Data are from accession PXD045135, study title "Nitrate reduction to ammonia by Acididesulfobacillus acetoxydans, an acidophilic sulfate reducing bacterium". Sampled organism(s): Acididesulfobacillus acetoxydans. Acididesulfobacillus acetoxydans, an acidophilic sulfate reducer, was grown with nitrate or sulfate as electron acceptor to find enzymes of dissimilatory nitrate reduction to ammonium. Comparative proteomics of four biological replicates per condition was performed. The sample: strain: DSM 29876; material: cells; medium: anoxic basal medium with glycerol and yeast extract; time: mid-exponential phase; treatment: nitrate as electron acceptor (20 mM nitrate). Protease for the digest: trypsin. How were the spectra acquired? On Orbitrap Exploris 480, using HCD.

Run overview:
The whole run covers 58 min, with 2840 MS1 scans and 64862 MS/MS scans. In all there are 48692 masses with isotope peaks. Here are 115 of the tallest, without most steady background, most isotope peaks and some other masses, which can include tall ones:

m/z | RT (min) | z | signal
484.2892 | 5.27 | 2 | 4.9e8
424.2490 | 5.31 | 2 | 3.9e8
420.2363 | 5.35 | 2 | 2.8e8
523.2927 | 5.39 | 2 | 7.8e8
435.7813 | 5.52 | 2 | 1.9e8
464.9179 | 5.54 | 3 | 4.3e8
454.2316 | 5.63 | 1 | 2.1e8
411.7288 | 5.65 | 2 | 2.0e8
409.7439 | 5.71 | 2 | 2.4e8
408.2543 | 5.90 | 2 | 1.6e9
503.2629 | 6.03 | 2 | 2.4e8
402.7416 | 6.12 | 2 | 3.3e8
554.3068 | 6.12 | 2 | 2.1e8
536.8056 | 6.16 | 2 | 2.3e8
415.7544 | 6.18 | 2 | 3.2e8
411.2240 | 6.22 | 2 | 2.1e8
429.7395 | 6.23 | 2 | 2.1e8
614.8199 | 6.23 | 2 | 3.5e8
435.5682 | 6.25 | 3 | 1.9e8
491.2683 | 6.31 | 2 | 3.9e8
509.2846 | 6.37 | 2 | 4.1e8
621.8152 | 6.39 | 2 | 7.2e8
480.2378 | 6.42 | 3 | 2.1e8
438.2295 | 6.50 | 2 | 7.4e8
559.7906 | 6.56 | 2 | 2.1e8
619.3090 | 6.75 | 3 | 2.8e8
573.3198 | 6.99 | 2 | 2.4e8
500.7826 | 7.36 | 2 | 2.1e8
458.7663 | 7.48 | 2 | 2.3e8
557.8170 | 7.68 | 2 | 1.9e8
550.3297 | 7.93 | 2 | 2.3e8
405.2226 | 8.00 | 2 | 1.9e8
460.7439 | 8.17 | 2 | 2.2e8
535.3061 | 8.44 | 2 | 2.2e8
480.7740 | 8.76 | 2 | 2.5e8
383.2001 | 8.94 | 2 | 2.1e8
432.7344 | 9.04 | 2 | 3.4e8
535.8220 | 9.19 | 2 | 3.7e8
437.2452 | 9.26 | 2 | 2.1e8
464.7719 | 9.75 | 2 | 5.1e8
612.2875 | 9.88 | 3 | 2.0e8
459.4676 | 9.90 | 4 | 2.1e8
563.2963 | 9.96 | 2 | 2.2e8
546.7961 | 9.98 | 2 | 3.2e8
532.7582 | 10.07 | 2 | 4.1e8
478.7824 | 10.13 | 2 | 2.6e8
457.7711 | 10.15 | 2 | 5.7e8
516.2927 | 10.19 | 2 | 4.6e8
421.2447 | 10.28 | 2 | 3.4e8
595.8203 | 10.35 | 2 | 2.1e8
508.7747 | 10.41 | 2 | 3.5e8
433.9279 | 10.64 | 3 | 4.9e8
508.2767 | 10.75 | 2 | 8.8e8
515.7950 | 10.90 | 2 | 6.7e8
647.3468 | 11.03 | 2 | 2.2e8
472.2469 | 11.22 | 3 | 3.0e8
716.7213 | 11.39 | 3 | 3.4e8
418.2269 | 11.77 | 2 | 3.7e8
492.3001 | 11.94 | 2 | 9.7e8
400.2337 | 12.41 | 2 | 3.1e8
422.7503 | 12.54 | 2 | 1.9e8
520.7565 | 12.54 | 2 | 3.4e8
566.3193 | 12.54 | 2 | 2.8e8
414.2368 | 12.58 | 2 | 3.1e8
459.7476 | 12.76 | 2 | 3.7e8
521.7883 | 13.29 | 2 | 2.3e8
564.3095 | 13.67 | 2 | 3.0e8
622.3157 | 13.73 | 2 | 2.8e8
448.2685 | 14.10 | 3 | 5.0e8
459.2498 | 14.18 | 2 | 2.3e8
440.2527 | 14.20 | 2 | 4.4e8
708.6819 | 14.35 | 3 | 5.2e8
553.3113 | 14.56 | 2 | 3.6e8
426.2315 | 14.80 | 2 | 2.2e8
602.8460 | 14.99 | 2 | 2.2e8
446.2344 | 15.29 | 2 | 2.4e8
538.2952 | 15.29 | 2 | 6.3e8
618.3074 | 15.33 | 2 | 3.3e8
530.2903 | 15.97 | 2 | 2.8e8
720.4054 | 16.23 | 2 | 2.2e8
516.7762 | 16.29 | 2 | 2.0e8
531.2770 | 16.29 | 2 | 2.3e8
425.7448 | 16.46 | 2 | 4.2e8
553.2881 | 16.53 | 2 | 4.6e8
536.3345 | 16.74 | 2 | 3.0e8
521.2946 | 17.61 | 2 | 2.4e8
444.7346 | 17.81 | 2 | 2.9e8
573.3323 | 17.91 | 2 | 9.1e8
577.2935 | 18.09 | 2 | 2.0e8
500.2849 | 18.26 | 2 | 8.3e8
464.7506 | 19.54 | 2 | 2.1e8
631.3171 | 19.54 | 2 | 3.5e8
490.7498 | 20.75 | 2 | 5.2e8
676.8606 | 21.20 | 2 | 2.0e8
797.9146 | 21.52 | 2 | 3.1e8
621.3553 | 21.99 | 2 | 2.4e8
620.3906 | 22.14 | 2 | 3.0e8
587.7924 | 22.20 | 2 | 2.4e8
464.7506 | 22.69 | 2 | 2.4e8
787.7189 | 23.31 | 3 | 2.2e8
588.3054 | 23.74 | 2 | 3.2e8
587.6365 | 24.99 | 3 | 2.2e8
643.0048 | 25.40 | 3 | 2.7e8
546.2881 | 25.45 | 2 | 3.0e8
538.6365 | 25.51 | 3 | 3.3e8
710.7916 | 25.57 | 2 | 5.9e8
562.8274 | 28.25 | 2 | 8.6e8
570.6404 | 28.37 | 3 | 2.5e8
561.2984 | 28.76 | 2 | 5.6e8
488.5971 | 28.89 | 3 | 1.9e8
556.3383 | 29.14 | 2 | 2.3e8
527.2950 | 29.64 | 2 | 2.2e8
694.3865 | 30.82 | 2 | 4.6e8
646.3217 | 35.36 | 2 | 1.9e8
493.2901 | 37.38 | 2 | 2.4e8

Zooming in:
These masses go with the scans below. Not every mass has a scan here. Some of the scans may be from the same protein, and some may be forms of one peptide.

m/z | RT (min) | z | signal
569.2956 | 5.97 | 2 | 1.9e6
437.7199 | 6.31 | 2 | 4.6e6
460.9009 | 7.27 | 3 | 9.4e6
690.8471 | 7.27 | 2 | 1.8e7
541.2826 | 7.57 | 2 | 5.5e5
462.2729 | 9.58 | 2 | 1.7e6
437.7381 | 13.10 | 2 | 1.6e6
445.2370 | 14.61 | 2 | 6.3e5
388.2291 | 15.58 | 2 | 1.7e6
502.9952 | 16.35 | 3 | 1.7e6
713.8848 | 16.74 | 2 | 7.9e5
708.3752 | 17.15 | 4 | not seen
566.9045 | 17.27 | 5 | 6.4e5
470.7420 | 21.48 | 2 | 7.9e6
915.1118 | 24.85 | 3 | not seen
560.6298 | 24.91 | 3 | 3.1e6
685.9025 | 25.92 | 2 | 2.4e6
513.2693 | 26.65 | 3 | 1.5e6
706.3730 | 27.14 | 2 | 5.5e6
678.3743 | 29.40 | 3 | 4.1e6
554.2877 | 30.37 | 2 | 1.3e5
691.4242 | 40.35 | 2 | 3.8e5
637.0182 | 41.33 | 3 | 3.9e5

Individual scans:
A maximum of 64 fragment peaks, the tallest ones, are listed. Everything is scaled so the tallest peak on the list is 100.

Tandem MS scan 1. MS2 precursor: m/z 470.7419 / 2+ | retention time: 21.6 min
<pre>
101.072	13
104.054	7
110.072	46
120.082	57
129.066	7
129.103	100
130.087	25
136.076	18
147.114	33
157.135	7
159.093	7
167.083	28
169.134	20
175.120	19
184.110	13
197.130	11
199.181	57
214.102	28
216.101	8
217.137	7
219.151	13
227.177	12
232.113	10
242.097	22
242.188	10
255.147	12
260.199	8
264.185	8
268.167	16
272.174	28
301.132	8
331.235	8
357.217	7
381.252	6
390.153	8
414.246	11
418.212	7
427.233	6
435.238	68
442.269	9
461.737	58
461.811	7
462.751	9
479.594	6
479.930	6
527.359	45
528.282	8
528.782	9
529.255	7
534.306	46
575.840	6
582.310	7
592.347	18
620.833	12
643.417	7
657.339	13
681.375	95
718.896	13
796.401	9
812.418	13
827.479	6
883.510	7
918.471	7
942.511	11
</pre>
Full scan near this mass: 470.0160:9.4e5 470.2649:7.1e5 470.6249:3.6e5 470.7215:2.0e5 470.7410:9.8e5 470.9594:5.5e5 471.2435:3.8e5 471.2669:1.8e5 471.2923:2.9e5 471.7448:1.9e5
Possible sequences:
1) QMFVYPR (confidence 0.99)
Annotated peaks: {"681.375": "y5", "435.238": "y3", "461.737": "parent-18^2+", "120.082": "imm F", "534.306": "y4", "272.174": "y2", "242.097": "b2-18", "175.120": "y1", "136.076": "imm Y", "812.418": "y6", "101.072": "a1", "255.147": "y2-17", "232.113": "a2", "390.153": "b3-17", "104.054": "imm M", "418.212": "y3-17"}
Probable second peptide in the scan: LLKLDYHPVAIK (3+, m/z 470.62): y1 147.114, b2 227.177, y2 260.199, y3 331.235, y5 527.359, y7 827.479, b7 883.510, y8 942.511

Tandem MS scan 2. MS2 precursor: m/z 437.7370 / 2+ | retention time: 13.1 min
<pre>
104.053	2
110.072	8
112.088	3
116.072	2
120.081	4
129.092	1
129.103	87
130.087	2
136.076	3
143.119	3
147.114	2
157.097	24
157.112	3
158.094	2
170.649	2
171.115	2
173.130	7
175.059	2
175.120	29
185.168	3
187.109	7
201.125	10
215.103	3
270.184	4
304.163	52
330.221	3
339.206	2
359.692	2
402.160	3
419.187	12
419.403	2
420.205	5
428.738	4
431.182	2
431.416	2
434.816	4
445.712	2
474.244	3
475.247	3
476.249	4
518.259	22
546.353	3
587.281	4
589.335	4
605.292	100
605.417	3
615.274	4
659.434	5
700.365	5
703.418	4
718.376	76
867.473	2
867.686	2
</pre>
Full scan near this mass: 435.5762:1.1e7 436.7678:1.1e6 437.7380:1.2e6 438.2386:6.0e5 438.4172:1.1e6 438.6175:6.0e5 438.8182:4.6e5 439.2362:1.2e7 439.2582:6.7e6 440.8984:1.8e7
Possible sequences:
1) GVLSVDER (confidence 0.99)
Annotated peaks: {"605.292": "y5", "129.103": "a2", "718.376": "y6", "304.163": "y2", "175.120": "y1", "157.097": "b2", "518.259": "y4", "419.187": "y3", "201.125": "int. LS", "187.109": "int. SV", "173.130": "int. LS-28", "270.184": "b3", "587.281": "y5-18", "112.088": "imm R-17", "402.160": "y3-17", "215.103": "int. VD", "431.182": "int. SVDE", "359.692": "y6^2+", "339.206": "b4-18", "158.094": "y1-17"}

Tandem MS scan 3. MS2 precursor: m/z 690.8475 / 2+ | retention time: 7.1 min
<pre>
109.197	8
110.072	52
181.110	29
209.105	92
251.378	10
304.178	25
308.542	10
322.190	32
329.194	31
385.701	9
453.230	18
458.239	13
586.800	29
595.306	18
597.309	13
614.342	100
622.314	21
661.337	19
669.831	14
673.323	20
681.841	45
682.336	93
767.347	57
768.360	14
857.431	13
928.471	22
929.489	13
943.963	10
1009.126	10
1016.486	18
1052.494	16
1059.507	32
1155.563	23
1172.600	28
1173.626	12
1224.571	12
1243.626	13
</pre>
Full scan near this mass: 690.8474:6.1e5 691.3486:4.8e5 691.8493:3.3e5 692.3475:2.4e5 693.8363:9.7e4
Possible sequences:
1) HALMAAGDERPGR (confidence 0.99)
Annotated peaks: {"614.342": "y5", "682.336": "parent-17^2+", "209.105": "b2", "767.347": "b8", "110.072": "imm H", "681.841": "parent-18^2+", "322.190": "b3", "1059.507": "y10", "329.194": "y3", "586.800": "y11^2+", "181.110": "a2", "1172.600": "y11", "304.178": "b3-18", "1155.563": "y11-17", "928.471": "y9", "622.314": "y12^2+", "595.306": "b6", "453.230": "b4", "1052.494": "b10", "597.309": "y5-17", "1243.626": "y12", "857.431": "y8"}

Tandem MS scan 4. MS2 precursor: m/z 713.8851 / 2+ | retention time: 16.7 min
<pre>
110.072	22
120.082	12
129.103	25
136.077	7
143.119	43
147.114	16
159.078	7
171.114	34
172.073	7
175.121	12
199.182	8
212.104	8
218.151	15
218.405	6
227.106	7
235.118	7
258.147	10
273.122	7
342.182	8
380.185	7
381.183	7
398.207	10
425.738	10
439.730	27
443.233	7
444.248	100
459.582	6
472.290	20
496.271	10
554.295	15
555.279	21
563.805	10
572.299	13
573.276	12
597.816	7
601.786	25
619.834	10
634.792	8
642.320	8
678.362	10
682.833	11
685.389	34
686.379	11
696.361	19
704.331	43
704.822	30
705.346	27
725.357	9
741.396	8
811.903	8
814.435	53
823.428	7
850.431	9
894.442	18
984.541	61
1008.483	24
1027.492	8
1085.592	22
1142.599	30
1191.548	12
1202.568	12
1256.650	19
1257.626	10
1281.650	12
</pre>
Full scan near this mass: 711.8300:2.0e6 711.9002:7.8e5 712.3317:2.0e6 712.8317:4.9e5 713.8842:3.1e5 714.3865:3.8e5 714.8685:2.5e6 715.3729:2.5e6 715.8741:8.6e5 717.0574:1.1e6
Possible sequences:
1) AVNGTGLEIQPEAK (confidence 0.99)
Annotated peaks: {"444.248": "y4", "984.541": "y9", "814.435": "y7", "143.119": "a2", "685.389": "y6", "171.114": "b2", "1142.599": "y11", "129.103": "y1-18", "1085.592": "y10", "555.279": "y5-17", "1256.650": "y12", "147.114": "y1", "554.295": "y5-18", "218.151": "y2", "572.299": "y5", "619.834": "y12-18^2+", "678.362": "y13^2+", "725.357": "b8-17", "342.182": "b4", "159.078": "int. GT", "443.233": "b5", "172.073": "int. NG", "273.122": "int. NGT"}

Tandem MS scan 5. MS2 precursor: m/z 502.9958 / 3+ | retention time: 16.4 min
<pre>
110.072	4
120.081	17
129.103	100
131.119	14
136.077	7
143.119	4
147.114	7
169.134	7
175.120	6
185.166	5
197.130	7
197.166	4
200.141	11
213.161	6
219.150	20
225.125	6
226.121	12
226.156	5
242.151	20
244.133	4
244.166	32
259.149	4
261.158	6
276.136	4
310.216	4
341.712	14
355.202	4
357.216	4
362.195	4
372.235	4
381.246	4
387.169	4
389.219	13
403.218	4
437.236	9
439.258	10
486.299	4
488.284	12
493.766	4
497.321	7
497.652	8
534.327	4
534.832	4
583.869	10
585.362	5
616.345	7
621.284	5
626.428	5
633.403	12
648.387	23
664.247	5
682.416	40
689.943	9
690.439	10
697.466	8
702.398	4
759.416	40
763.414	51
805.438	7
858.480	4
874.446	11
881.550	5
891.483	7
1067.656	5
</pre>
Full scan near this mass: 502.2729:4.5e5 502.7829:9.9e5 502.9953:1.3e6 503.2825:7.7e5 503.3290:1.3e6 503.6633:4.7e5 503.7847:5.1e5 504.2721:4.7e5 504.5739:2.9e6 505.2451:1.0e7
Possible sequences:
1) KLVVSVAKPVLEPK (confidence 0.99)
Annotated peaks: {"129.103": "y1-18", "682.416": "y6", "244.166": "y2", "341.712": "y6^2+", "633.403": "y12^2+", "439.258": "int. PVLE", "690.439": "y13^2+ M+1", "583.869": "y11^2+", "689.943": "y13^2+", "497.652": "parent-17^3+ M+1", "697.466": "b7", "147.114": "y1", "497.321": "parent-17^3+", "1067.656": "y10", "626.428": "b6", "881.550": "y8", "585.362": "y5", "226.156": "y2-18", "357.216": "int. VSVA", "534.832": "y10^2+ M+1", "310.216": "int. PVL", "486.299": "y4", "355.202": "y3-18", "534.327": "y10^2+"}
Probable second peptide in the scan: IQFQVGANK (2+, m/z 502.78): b2 242.151, y2 261.158, b3 389.219, y5 488.284, y6 616.345, y7 763.414

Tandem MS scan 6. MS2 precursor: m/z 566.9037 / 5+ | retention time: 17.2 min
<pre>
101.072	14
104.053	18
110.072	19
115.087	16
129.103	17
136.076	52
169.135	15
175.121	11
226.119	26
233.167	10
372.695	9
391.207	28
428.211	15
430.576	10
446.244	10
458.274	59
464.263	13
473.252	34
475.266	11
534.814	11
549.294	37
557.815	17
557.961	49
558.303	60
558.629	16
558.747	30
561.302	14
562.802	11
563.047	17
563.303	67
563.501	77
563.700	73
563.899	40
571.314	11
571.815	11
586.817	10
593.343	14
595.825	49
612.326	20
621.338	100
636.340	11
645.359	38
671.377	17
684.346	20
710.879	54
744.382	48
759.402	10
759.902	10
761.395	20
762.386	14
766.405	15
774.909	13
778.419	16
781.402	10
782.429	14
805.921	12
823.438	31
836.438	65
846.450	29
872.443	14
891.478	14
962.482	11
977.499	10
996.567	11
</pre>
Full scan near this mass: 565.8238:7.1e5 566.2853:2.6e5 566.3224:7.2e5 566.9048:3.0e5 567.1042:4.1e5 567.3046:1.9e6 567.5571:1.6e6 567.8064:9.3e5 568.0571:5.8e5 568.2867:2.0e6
Possible sequences:
1) QPVRPAEAGGPVPGPPREEKPPEPWR (confidence 0.90)
Annotated peaks: {"563.501": "parent-17^5+", "563.700": "parent-17^5+ M+1", "563.303": "parent-18^5+", "836.438": "y14^2+", "710.879": "y11^2+", "557.961": "y14^3+", "563.899": "parent-17^5+ M+2", "473.252": "b10-18^2+", "823.438": "b17-18^2+", "391.207": "y6^2+", "226.119": "b2", "684.346": "y5", "761.395": "b7-17", "778.419": "b7", "101.072": "a1", "891.478": "y7-18", "464.263": "b4-17", "571.815": "b12-17^2+", "571.314": "b12-18^2+", "175.121": "y1", "759.902": "y12^2+ M+1", "759.402": "y12^2+", "781.402": "y6", "446.244": "y7-18^2+"}
Probable second peptide in the scan: RSTIYPQMVGHTIAVHDGRK (4+, m/z 567.31): b4 458.274, y4 475.266, y5 612.326, b5 621.338, y7 782.429, b7 846.450, b8 977.499, y9 996.567

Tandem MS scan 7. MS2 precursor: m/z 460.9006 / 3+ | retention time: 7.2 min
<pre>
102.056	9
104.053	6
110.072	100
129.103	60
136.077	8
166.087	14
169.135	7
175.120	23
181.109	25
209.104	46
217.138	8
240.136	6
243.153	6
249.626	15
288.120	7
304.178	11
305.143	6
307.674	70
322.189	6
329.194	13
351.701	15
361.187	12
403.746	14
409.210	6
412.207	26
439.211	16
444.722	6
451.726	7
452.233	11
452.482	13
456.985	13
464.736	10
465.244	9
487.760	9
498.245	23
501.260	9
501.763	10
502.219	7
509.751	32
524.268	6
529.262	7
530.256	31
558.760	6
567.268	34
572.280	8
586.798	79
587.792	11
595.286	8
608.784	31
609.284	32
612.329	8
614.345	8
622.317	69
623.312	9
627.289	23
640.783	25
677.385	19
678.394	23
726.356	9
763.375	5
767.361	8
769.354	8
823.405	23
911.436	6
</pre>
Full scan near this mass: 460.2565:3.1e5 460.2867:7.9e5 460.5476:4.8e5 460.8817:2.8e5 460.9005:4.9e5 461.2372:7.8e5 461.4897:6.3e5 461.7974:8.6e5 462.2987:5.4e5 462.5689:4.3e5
Same neutral mass as scan 3, in a different charge state and at about the same time. Recurring here: that scan's b2, b3, b8, y3, y5, y11^2+ and y12^2+.
Possible sequences:
1) HALMAAGDERPGR (confidence 0.99)
Annotated peaks: {"110.072": "imm H", "586.798": "y11^2+", "307.674": "y5^2+", "622.317": "y12^2+", "209.104": "b2", "530.256": "y10^2+", "181.109": "a2", "175.120": "y1", "329.194": "y3", "304.178": "b3-18", "464.736": "y9^2+", "102.056": "imm E", "614.345": "y5", "767.361": "b8", "243.153": "y4^2+", "524.268": "b5", "322.189": "b3", "911.436": "y9-17", "104.053": "imm M"}
Probable second peptide in the scan: QKGPAHTDALPVEHEGR (4+, m/z 461.24): y3 361.187, y4 498.245, y5 627.289, y6 726.356, y7 823.405

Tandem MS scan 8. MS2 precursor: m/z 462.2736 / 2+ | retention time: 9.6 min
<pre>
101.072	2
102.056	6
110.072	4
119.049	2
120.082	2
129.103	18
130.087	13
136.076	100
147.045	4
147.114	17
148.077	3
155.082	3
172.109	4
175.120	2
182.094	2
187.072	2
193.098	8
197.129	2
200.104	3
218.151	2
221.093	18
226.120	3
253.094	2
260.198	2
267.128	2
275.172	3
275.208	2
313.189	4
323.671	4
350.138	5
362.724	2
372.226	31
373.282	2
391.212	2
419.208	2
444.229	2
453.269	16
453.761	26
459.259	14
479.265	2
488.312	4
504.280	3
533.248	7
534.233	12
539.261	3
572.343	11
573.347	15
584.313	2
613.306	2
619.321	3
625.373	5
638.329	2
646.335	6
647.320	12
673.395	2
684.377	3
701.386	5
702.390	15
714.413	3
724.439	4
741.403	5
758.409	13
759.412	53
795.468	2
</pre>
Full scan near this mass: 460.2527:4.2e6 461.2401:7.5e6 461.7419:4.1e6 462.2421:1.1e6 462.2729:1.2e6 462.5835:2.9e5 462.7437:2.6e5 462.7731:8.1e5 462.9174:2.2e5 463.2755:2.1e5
Possible sequences:
1) QAVHDLIK (confidence 0.99)
Annotated peaks: {"759.412": "b7-18", "453.761": "parent-17^2+", "129.103": "y1-18", "147.114": "y1", "453.269": "parent-18^2+", "130.087": "y1-17", "647.320": "b6-17", "534.233": "b5-17", "533.248": "b5-18", "646.335": "b6-18", "625.373": "y5", "724.439": "y6", "488.312": "y4", "110.072": "imm H", "323.671": "b6-18^2+", "313.189": "y5^2+", "172.109": "a2", "200.104": "b2", "419.208": "b4-17", "267.128": "b5-18^2+", "373.282": "y3", "795.468": "y7", "479.265": "int. HDLI", "260.198": "y2", "101.072": "a1", "362.724": "y6^2+", "182.094": "b2-18"}
Probable second peptide in the scan: YGELSPGAK (2+, m/z 461.24): y2 218.151, b2 221.093, y3 275.172, b3 350.138, y4 372.226, y5 459.259, y6 572.343, y7 701.386, y8 758.409

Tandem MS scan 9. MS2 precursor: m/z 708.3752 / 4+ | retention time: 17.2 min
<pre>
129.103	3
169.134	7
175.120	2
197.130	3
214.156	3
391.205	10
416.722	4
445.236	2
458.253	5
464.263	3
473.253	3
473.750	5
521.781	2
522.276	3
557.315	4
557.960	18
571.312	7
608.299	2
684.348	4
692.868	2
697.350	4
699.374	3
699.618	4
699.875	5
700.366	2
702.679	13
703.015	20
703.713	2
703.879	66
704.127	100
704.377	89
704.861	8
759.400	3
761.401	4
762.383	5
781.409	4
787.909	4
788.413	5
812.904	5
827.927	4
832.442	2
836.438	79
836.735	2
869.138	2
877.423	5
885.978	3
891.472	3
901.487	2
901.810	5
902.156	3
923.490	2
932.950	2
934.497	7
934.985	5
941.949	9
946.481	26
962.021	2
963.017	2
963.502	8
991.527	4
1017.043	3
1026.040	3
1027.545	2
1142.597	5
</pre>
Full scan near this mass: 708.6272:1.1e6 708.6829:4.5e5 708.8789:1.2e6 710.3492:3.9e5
Same neutral mass as scan 6, in a different charge state and at about the same time. Recurring here: scan 6's y1, y5, y6, y6^2+, y12^2+, y14^2+ and y14^3+.
Possible sequences:
1) QPVRPAEAGGPVPGPPREEKPPEPWR (confidence 0.99)
Annotated peaks: {"704.127": "parent-17^4+", "704.377": "parent-17^4+ M+1", "836.438": "y14^2+", "703.879": "parent-18^4+", "946.481": "b10-17", "557.960": "y14^3+", "391.205": "y6^2+", "963.502": "b10", "571.312": "b12-18^2+", "934.497": "y16^2+", "169.134": "int. PV-28", "473.750": "b10-17^2+", "1142.597": "b12-17", "458.253": "y3", "788.413": "y13^2+ M+1", "781.409": "y6", "787.909": "y13^2+", "827.927": "y14-17^2+", "761.401": "b7-17", "991.527": "y18^2+", "684.348": "y5", "416.722": "b8-17^2+", "759.400": "y12^2+", "885.978": "y15^2+", "197.130": "int. PV", "473.253": "b10-18^2+", "1017.043": "b20-17^2+", "464.263": "b4-17", "522.276": "b11-17^2+", "521.781": "b11-18^2+", "901.487": "y25^3+", "445.236": "b9-17^2+", "175.120": "y1", "963.017": "y17^2+", "869.138": "y24^3+", "832.442": "b8-17"}

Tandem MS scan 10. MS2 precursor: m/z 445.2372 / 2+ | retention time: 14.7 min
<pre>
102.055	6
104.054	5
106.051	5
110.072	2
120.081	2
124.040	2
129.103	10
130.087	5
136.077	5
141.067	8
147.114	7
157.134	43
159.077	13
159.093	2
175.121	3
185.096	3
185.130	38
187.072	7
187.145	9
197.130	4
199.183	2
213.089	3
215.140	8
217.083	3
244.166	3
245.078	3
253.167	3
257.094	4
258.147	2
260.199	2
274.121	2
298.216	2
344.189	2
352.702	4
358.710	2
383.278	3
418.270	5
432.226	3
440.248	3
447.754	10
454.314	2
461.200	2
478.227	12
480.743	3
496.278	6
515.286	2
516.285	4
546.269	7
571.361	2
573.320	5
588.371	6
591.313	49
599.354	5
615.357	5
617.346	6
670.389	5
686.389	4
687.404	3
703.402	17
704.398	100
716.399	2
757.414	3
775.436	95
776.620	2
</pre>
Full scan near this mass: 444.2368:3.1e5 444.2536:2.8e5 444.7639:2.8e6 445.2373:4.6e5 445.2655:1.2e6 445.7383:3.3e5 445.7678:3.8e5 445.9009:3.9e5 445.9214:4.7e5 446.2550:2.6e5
Possible sequences:
1) GEDGLSALK (confidence 0.90)
Annotated peaks: {"703.402": "y7", "159.077": "a2", "129.103": "y1-18", "187.072": "b2", "147.114": "y1", "588.371": "y6", "102.055": "imm E", "130.087": "y1-17", "418.270": "y4", "260.199": "y2"}

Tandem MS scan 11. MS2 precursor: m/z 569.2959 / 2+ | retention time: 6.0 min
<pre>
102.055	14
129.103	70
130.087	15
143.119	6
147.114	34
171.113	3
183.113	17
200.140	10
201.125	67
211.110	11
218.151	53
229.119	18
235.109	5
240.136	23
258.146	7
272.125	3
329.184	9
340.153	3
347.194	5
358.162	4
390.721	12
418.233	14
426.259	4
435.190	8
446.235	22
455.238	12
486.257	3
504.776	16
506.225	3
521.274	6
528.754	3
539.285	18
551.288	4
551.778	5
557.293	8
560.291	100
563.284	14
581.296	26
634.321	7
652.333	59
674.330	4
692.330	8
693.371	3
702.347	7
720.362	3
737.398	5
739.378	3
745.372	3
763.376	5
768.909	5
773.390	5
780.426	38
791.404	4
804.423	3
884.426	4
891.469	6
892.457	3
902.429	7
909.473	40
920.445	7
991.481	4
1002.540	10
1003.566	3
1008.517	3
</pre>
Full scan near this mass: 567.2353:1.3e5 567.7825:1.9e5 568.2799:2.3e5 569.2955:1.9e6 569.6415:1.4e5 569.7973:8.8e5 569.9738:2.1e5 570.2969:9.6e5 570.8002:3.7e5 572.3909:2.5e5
Possible sequences:
1) EVEKAYAEAK (confidence 0.99)
Annotated peaks: {"560.291": "parent-18^2+", "129.103": "y1-18", "201.125": "a2", "652.333": "y6", "218.151": "y2", "909.473": "y8", "780.426": "y7", "147.114": "y1", "581.296": "y5", "240.136": "int. EK-18", "446.235": "y8-18^2+", "229.119": "b2", "539.285": "b5-18", "504.776": "y9^2+", "130.087": "y1-17", "563.284": "y5-18", "418.233": "y4", "102.055": "a1", "455.238": "y8^2+", "390.721": "y7^2+", "211.110": "b2-18", "200.140": "y2-18", "329.184": "y3-18", "435.190": "int. AYAE", "557.293": "b5", "702.347": "b6-18", "902.429": "b8-18", "634.321": "y6-18", "258.146": "int. EK", "920.445": "b8", "891.469": "y8-18", "773.390": "b7-18", "235.109": "int. AY", "347.194": "y3", "791.404": "b7", "991.481": "b9", "358.162": "b3", "892.457": "y8-17", "720.362": "b6", "340.153": "b3-18", "272.125": "int. AEA", "486.257": "b4"}

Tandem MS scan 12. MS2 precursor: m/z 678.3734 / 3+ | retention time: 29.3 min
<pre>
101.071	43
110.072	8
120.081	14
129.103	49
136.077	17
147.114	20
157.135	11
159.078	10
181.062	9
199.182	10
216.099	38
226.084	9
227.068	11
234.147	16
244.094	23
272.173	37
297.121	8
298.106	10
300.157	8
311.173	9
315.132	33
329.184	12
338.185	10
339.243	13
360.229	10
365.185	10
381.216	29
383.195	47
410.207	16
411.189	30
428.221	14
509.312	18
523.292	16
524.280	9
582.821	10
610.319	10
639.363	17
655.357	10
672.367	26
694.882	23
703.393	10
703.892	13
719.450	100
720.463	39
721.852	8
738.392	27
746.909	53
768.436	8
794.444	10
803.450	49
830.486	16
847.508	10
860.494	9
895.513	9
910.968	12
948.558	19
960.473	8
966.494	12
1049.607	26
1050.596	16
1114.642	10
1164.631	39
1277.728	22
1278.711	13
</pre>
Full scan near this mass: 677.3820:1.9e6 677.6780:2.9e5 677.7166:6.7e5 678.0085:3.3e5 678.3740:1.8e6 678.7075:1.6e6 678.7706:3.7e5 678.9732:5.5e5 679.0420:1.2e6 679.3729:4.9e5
Possible sequences:
1) QDAILSQLDTTQPLKFSK (confidence 0.99)
Annotated peaks: {"719.450": "y6", "746.909": "y13^2+", "803.450": "y14^2+", "129.103": "y1-18", "101.071": "a1", "1164.631": "y10", "216.099": "a2", "315.132": "b3", "411.189": "b4-17", "381.216": "y3", "1049.607": "y9", "672.367": "parent-18^3+", "694.882": "y12-17^2+", "244.094": "b2", "1277.728": "y11", "147.114": "y1", "948.558": "y8", "509.312": "y4", "639.363": "y11^2+", "234.147": "y2", "830.486": "y7-17", "410.207": "b4-18", "523.292": "b5-18", "120.081": "imm F", "428.221": "b4", "339.243": "int. PLK", "703.892": "y12^2+ M+1", "329.184": "int. LSQ", "966.494": "b9-18", "227.068": "b2-17", "794.444": "y14-18^2+", "703.393": "y12^2+", "582.821": "y10^2+", "610.319": "b6-18", "360.229": "y6^2+", "847.508": "y7", "298.106": "b3-17", "524.280": "b5-17", "311.173": "int. LSQ-18", "895.513": "y16^2+", "226.084": "b2-18", "297.121": "b3-18", "300.157": "int. DAI"}

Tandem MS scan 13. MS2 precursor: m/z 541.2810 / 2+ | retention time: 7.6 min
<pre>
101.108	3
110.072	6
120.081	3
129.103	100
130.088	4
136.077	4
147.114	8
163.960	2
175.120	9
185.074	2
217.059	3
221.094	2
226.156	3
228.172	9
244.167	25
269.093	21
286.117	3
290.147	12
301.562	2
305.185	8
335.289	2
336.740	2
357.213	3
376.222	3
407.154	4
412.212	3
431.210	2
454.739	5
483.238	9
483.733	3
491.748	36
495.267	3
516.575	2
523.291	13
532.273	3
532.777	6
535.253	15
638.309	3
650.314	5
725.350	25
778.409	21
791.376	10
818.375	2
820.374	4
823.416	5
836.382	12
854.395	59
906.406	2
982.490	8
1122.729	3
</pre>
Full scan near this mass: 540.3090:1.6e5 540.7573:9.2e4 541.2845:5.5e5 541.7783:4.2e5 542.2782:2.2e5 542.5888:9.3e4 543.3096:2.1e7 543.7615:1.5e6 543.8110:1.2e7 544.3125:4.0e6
Possible sequences:
1) VKESDFAGTK (confidence 0.99)
Annotated peaks: {"129.103": "y1-18", "854.395": "y8", "491.748": "y9^2+", "725.350": "y7", "523.291": "y5", "836.382": "y8-18", "228.172": "b2", "483.238": "y9-17^2+", "305.185": "y3", "147.114": "y1", "982.490": "y9", "130.088": "y1-17", "101.108": "imm K", "357.213": "b3", "376.222": "y4", "120.081": "imm F", "532.273": "parent-18^2+"}

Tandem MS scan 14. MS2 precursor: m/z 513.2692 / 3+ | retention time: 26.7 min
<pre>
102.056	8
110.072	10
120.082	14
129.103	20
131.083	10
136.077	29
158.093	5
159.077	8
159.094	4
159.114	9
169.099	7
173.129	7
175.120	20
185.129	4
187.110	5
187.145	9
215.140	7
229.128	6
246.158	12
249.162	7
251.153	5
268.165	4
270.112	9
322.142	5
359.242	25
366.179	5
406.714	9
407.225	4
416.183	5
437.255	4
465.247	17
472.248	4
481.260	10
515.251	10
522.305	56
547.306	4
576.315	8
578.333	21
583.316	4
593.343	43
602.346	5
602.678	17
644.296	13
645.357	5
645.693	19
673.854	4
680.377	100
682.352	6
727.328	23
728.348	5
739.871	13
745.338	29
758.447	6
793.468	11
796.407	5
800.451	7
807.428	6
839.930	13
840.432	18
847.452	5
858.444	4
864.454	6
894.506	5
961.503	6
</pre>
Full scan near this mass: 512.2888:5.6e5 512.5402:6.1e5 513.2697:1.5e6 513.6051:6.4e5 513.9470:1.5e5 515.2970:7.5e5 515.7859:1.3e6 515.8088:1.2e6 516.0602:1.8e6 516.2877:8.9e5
Possible sequences:
1) GDKDVETLSAYLAR (confidence 0.99)
Annotated peaks: {"680.377": "y6", "522.305": "y4", "593.343": "y5", "136.077": "imm Y", "745.338": "b7", "359.242": "y3", "727.328": "b7-18", "175.120": "y1", "644.296": "b6", "246.158": "y2", "793.468": "y7", "131.083": "int. SA-28", "515.251": "b5", "187.145": "int. TL-28", "159.077": "int. SA", "102.056": "imm E", "576.315": "y5-17", "215.140": "int. TL", "682.352": "b13^2+", "229.128": "y2-17", "416.183": "b4", "158.093": "y1-17", "894.506": "y8", "322.142": "int. SAY", "185.129": "int. LA"}

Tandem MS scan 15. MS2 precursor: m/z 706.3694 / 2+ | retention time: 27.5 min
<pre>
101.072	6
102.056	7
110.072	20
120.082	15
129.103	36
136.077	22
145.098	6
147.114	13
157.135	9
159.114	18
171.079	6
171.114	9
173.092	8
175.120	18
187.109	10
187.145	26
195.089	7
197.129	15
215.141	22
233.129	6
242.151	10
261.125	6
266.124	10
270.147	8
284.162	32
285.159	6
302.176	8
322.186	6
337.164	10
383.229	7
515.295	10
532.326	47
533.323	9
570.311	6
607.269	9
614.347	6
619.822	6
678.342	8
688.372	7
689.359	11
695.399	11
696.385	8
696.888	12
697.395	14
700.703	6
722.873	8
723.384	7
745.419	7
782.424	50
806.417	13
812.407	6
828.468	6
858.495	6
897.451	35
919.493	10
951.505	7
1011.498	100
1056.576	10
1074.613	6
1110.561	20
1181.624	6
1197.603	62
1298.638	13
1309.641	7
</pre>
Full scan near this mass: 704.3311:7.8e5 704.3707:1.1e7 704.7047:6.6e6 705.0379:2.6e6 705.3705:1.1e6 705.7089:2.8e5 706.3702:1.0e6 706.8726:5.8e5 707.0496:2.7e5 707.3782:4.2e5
Possible sequences:
1) ITSVNDSYPLFR (confidence 0.99)
Annotated peaks: {"1011.498": "y8", "1197.603": "y10", "782.424": "y6", "532.326": "y4", "897.451": "y7", "284.162": "b3-18", "187.145": "a2", "215.141": "b2", "136.077": "imm Y", "1110.561": "y9", "175.120": "y1", "159.114": "int. SV-28", "120.082": "imm F", "197.129": "b2-18", "1298.638": "y11", "695.399": "y5", "515.295": "y4-17", "187.109": "int. SV", "302.176": "b3", "383.229": "b4-18", "322.186": "y2", "261.125": "int. YP", "233.129": "int. YP-28"}

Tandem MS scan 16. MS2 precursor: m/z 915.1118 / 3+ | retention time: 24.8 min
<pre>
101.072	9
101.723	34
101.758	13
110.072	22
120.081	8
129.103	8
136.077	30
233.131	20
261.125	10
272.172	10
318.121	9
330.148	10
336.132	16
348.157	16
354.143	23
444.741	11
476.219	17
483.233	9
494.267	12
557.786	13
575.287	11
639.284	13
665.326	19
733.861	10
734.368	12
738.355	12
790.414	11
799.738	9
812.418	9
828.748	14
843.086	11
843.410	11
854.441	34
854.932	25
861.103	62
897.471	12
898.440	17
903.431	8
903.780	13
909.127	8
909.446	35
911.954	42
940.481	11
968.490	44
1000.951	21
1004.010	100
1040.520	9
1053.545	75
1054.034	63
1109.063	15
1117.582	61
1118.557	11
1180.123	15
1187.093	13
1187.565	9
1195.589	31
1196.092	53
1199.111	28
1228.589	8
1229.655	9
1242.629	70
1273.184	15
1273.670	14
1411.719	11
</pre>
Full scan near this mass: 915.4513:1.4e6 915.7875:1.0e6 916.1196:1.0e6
Possible sequences:
1) ESHPDVQNVYYGTANKQMFVYPR (confidence 0.60)
Annotated peaks: {"1196.092": "y20^2+ M+1", "1195.589": "y20^2+", "136.077": "imm Y", "354.143": "b3", "110.072": "imm H", "336.132": "b3-18", "1411.719": "y12", "940.481": "y7", "843.086": "y21^3+", "272.172": "y2", "101.072": "imm Q", "812.418": "y6", "120.081": "imm F"}

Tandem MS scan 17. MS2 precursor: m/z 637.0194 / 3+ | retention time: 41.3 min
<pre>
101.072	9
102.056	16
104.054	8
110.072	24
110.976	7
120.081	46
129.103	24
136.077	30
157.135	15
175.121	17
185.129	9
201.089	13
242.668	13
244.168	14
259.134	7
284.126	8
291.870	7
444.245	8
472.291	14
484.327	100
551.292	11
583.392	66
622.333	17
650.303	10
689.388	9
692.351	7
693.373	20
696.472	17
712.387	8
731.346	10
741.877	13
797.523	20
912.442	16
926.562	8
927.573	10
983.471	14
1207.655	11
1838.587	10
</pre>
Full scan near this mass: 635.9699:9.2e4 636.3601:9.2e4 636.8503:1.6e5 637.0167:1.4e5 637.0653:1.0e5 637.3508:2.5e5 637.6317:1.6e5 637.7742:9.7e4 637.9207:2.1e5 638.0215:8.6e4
Possible sequences:
1) FGPYGGAYVAETLVPVLR (confidence 0.90)
Annotated peaks: {"484.327": "y4", "583.392": "y5", "120.081": "imm F", "136.077": "imm Y", "797.523": "y7", "175.121": "y1", "696.472": "y6", "102.056": "imm E", "912.442": "b9", "983.471": "b10", "201.089": "int. AE", "242.668": "y4^2+", "650.303": "b7", "926.562": "y8"}

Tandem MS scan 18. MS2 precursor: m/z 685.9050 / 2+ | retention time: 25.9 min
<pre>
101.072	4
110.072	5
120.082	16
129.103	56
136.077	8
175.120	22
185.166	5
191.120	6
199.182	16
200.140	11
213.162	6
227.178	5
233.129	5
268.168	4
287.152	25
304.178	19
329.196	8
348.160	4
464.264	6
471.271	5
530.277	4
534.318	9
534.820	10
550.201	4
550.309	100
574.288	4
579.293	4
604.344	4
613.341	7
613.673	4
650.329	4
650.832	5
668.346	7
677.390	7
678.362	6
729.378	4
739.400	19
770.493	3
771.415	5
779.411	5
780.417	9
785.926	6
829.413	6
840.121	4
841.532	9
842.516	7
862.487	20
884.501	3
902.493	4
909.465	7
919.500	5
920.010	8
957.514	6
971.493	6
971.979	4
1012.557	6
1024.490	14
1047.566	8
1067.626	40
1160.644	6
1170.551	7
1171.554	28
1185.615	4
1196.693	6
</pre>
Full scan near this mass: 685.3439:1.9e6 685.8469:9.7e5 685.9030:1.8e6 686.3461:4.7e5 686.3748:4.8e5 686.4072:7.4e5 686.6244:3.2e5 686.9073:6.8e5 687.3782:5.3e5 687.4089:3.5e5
Possible sequences:
1) FRPEAGILQLAR (confidence 0.99)
Annotated peaks: {"1067.626": "y10", "287.152": "b2-17", "175.120": "y1", "304.178": "b2", "120.082": "imm F", "534.820": "y10^2+ M+1", "534.318": "y10^2+", "841.532": "y8", "677.390": "parent-17^2+", "1196.693": "b11", "1012.557": "b9", "771.415": "b7", "101.072": "imm Q", "530.277": "b4", "770.493": "y7", "884.501": "b8"}
Probable second peptide in the scan: AKFDETVDAAFR (2+, m/z 685.34): b2 200.140, y4 464.264, y5 579.293, y6 678.362, y7 779.411, y10 1170.551

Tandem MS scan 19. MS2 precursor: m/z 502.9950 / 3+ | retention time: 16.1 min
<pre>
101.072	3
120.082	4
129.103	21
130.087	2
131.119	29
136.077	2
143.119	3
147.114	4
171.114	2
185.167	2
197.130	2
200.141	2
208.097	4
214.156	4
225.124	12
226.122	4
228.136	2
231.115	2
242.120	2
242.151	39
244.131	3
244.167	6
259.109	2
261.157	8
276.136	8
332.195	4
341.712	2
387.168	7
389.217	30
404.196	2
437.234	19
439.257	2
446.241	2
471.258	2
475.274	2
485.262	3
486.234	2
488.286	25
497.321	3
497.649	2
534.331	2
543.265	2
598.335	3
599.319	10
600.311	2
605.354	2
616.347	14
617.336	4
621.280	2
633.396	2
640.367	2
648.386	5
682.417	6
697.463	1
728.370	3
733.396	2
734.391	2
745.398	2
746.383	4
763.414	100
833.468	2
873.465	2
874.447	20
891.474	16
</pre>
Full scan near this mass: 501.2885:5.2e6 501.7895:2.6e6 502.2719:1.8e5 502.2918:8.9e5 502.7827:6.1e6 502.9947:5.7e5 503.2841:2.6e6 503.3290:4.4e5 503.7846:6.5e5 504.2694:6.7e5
The same precursor as scan 5 and at about the same time. The peaks in common include scan 5's b7, y1, y2, y6, y6^2+, y10^2+ and y12^2+.
Possible sequences:
1) KLVVSVAKPVLEPK (confidence 0.90)
Annotated peaks: {"129.103": "y1-18", "244.167": "y2", "682.417": "y6", "147.114": "y1", "497.321": "parent-17^3+", "633.396": "y12^2+", "341.712": "y6^2+", "130.087": "y1-17", "534.331": "y10^2+", "697.463": "b7"}
Probable second peptide in the scan: IQFQVGANK (2+, m/z 502.78): b2 242.151, y2 261.157, y3 332.195, b3 389.217, y5 488.286, b5 616.347, y7 763.414, y8 891.474

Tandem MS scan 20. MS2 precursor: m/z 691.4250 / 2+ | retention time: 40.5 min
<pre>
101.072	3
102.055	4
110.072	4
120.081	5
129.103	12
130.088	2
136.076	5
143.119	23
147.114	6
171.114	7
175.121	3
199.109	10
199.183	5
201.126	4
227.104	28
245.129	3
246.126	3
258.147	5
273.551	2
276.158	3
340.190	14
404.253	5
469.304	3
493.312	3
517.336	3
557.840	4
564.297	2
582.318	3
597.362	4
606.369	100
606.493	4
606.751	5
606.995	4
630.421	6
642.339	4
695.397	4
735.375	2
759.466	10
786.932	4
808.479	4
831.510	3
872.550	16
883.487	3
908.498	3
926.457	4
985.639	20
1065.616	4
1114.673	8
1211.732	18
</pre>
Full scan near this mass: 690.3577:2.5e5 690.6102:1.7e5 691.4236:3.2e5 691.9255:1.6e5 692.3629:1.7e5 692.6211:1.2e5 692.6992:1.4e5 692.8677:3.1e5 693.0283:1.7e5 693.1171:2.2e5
Possible sequences: unknown

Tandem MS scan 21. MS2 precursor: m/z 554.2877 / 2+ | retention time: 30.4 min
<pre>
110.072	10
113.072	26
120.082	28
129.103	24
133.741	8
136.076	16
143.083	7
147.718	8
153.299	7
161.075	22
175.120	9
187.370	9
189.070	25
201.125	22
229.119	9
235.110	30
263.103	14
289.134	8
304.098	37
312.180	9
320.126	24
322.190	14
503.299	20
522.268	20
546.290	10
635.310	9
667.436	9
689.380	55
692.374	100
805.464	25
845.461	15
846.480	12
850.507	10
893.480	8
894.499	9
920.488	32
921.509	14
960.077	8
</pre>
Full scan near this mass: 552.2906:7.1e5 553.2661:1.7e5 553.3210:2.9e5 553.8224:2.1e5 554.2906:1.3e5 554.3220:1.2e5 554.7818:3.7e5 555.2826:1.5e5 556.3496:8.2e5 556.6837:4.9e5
Possible sequences:
1) DFGVWSAAVR (confidence 0.99)
Annotated peaks: {"689.380": "y6", "235.110": "a2", "120.082": "imm F", "320.126": "b3", "503.299": "y5", "845.461": "y8", "263.103": "b2", "175.120": "y1"}
Probable second peptide in the scan: GMDIGLAEFR (2+, m/z 554.78): b2 189.070, b3 304.098, y2 322.190, y4 522.268, y6 692.374, y7 805.464, y8 920.488

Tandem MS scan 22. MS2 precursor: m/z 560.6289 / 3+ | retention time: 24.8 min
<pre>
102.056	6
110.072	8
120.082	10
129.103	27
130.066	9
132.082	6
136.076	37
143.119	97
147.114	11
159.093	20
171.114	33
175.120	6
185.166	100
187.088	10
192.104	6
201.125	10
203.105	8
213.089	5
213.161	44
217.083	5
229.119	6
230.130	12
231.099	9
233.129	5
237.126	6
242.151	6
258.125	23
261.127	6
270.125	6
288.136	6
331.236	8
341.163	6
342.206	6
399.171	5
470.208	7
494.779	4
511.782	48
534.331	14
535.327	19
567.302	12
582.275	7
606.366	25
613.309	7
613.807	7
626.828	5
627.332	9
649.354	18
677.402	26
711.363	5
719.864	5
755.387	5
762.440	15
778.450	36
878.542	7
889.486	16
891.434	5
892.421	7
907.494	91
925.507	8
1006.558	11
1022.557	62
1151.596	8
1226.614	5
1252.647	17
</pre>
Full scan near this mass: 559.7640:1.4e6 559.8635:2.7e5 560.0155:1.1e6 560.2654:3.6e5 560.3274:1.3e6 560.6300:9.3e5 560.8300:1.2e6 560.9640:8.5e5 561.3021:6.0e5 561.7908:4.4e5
Possible sequences:
1) GIAWTEPYIDTGTKK (confidence 0.99)
Annotated peaks: {"143.119": "a2", "907.494": "y8-18", "1022.557": "y9", "511.782": "y9^2+", "136.076": "imm Y", "171.114": "b2", "129.103": "y1-18", "258.125": "int. AW", "159.093": "imm W", "649.354": "y6", "1252.647": "y11", "762.440": "y7", "534.331": "y5", "230.130": "int. AW-28", "567.302": "y10-18^2+", "147.114": "y1", "201.125": "int. ID-28", "231.099": "int. TE", "925.507": "y8", "1151.596": "y10", "203.105": "int. TE-28", "242.151": "b3", "102.056": "imm E", "229.119": "int. ID", "261.127": "int. PY", "288.136": "int. WT", "270.125": "int. WT-18", "213.089": "int. TE-18", "217.083": "int. DT", "719.864": "y12^2+", "626.828": "y11^2+", "233.129": "int. PY-28"}
Probable second peptide in the scan: LVETAAGFLAK (2+, m/z 560.33): b2 213.161, y3 331.236, b3 342.206, y5 535.327, y6 606.366, y7 677.402, y8 778.450, y10 1006.558

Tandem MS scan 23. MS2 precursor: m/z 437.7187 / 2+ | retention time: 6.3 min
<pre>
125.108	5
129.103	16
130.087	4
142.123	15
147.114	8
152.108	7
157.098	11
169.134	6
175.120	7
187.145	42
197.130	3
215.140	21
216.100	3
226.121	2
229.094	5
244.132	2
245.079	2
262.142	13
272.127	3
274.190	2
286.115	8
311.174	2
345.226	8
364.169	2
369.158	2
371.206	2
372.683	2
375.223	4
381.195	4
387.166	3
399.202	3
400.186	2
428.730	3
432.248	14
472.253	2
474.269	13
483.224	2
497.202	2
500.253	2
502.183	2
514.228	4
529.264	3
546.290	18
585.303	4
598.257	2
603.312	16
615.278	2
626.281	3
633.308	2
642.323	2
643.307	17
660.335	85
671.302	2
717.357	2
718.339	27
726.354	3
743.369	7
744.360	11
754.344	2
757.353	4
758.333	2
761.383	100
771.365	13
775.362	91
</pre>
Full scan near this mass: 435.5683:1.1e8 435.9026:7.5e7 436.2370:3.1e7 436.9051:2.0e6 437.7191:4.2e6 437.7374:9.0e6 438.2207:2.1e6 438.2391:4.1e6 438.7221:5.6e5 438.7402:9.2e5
Possible sequences:
1) VGDEEAVR (confidence 0.99)
Annotated peaks: {"775.362": "y7", "718.339": "y6", "129.103": "a2", "603.312": "y5", "474.269": "y4", "157.098": "b2", "345.226": "y3", "175.120": "y1", "757.353": "y7-18", "585.303": "y5-18", "272.127": "b3", "244.132": "a3", "274.190": "y2", "758.333": "y7-17"}

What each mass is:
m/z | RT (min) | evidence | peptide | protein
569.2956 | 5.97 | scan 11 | EVEKAYAEAK | trpB
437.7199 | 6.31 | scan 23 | VGDEEAVR | trpB
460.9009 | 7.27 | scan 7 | HALMAAGDERPGR | trpB
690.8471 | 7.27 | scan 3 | HALMAAGDERPGR | trpB
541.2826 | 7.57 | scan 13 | VKESDFAGTK | Arginine utilization regulatory protein RocR (A0A8S0WWD0)
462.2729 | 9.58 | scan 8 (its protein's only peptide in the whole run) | QAVHDLIK | UPF0122 protein DEACI_0874 (A0A8S0Y013) (rests on one peptide)
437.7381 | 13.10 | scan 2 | GVLSVDER | Spo11/DNA topoisomerase VI subunit A (A0A8S0WY96)
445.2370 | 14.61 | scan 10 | GEDGLSALK | Anthranilate synthase (A0A8S0XC57)
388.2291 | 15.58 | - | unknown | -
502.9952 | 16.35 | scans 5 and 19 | KLVVSVAKPVLEPK | Methyl-accepting chemotaxis protein (MCP) signalling domain (A0A8S0WM98)
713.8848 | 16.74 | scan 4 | AVNGTGLEIQPEAK | Transcriptional regulator PadR-like family (A0A8S0XUR5)
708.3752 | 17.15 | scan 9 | QPVRPAEAGGPVPGPPREEKPPEPWR | Anthranilate synthase (A0A8S0XC57)
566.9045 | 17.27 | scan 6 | QPVRPAEAGGPVPGPPREEKPPEPWR | Anthranilate synthase (A0A8S0XC57)
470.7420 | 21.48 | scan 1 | QMFVYPR | Methyl-accepting chemotaxis protein (MCP) signalling domain (A0A8S0WM98)
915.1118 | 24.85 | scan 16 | ESHPDVQNVYYGTANKQMFVYPR (uncertain) | Methyl-accepting chemotaxis protein (MCP) signalling domain (A0A8S0WM98), if the peptide is right
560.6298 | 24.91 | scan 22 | GIAWTEPYIDTGTKK | Methyl-accepting chemotaxis protein (MCP) signalling domain (A0A8S0WM98)
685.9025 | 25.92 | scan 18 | FRPEAGILQLAR | Anthranilate synthase (A0A8S0XC57)
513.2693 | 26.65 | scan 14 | GDKDVETLSAYLAR | trpB
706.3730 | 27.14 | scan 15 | ITSVNDSYPLFR | Arginine utilization regulatory protein RocR (A0A8S0WWD0)
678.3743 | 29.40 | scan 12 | QDAILSQLDTTQPLKFSK | Sporulation and spore germination (A0A8S0Y0U3)
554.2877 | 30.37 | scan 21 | DFGVWSAAVR | Spo11/DNA topoisomerase VI subunit A (A0A8S0WY96)
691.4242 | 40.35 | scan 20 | unknown | -
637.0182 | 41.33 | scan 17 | FGPYGGAYVAETLVPVLR | trpB

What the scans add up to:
- Scans 1, 5, 19 and 22: 3 peptides of Methyl-accepting chemotaxis protein (MCP) signalling domain (DEACI_1067, A0A8S0WM98). These scans cover residues 113-119 and 142-169 of its 660 residues. Scan 16 may belong here too.
- Scans 2 and 21: 2 peptides of Spo11/DNA topoisomerase VI subunit A (DEACI_0472, A0A8S0WY96). These scans cover residues 314-323 and 362-369 of its 516 residues.
- Scans 3, 7, 11, 14, 17 and 23: 5 peptides of Tryptophan synthase beta chain (trpB, A0A8S0VXM0). These scans cover residues 39-79, 371-378 and 423-436 of its 441 residues.
- Scans 6, 9, 10 and 18: 3 peptides of Anthranilate synthase (DEACI_2586, A0A8S0XC57). These scans cover residues 65-76, 303-328 and 494-502 of its 602 residues.
- Scans 13 and 15: 2 peptides of Arginine utilization regulatory protein RocR (DEACI_0843, A0A8S0WWD0). These scans cover residues 104-115 and 438-447 of its 536 residues.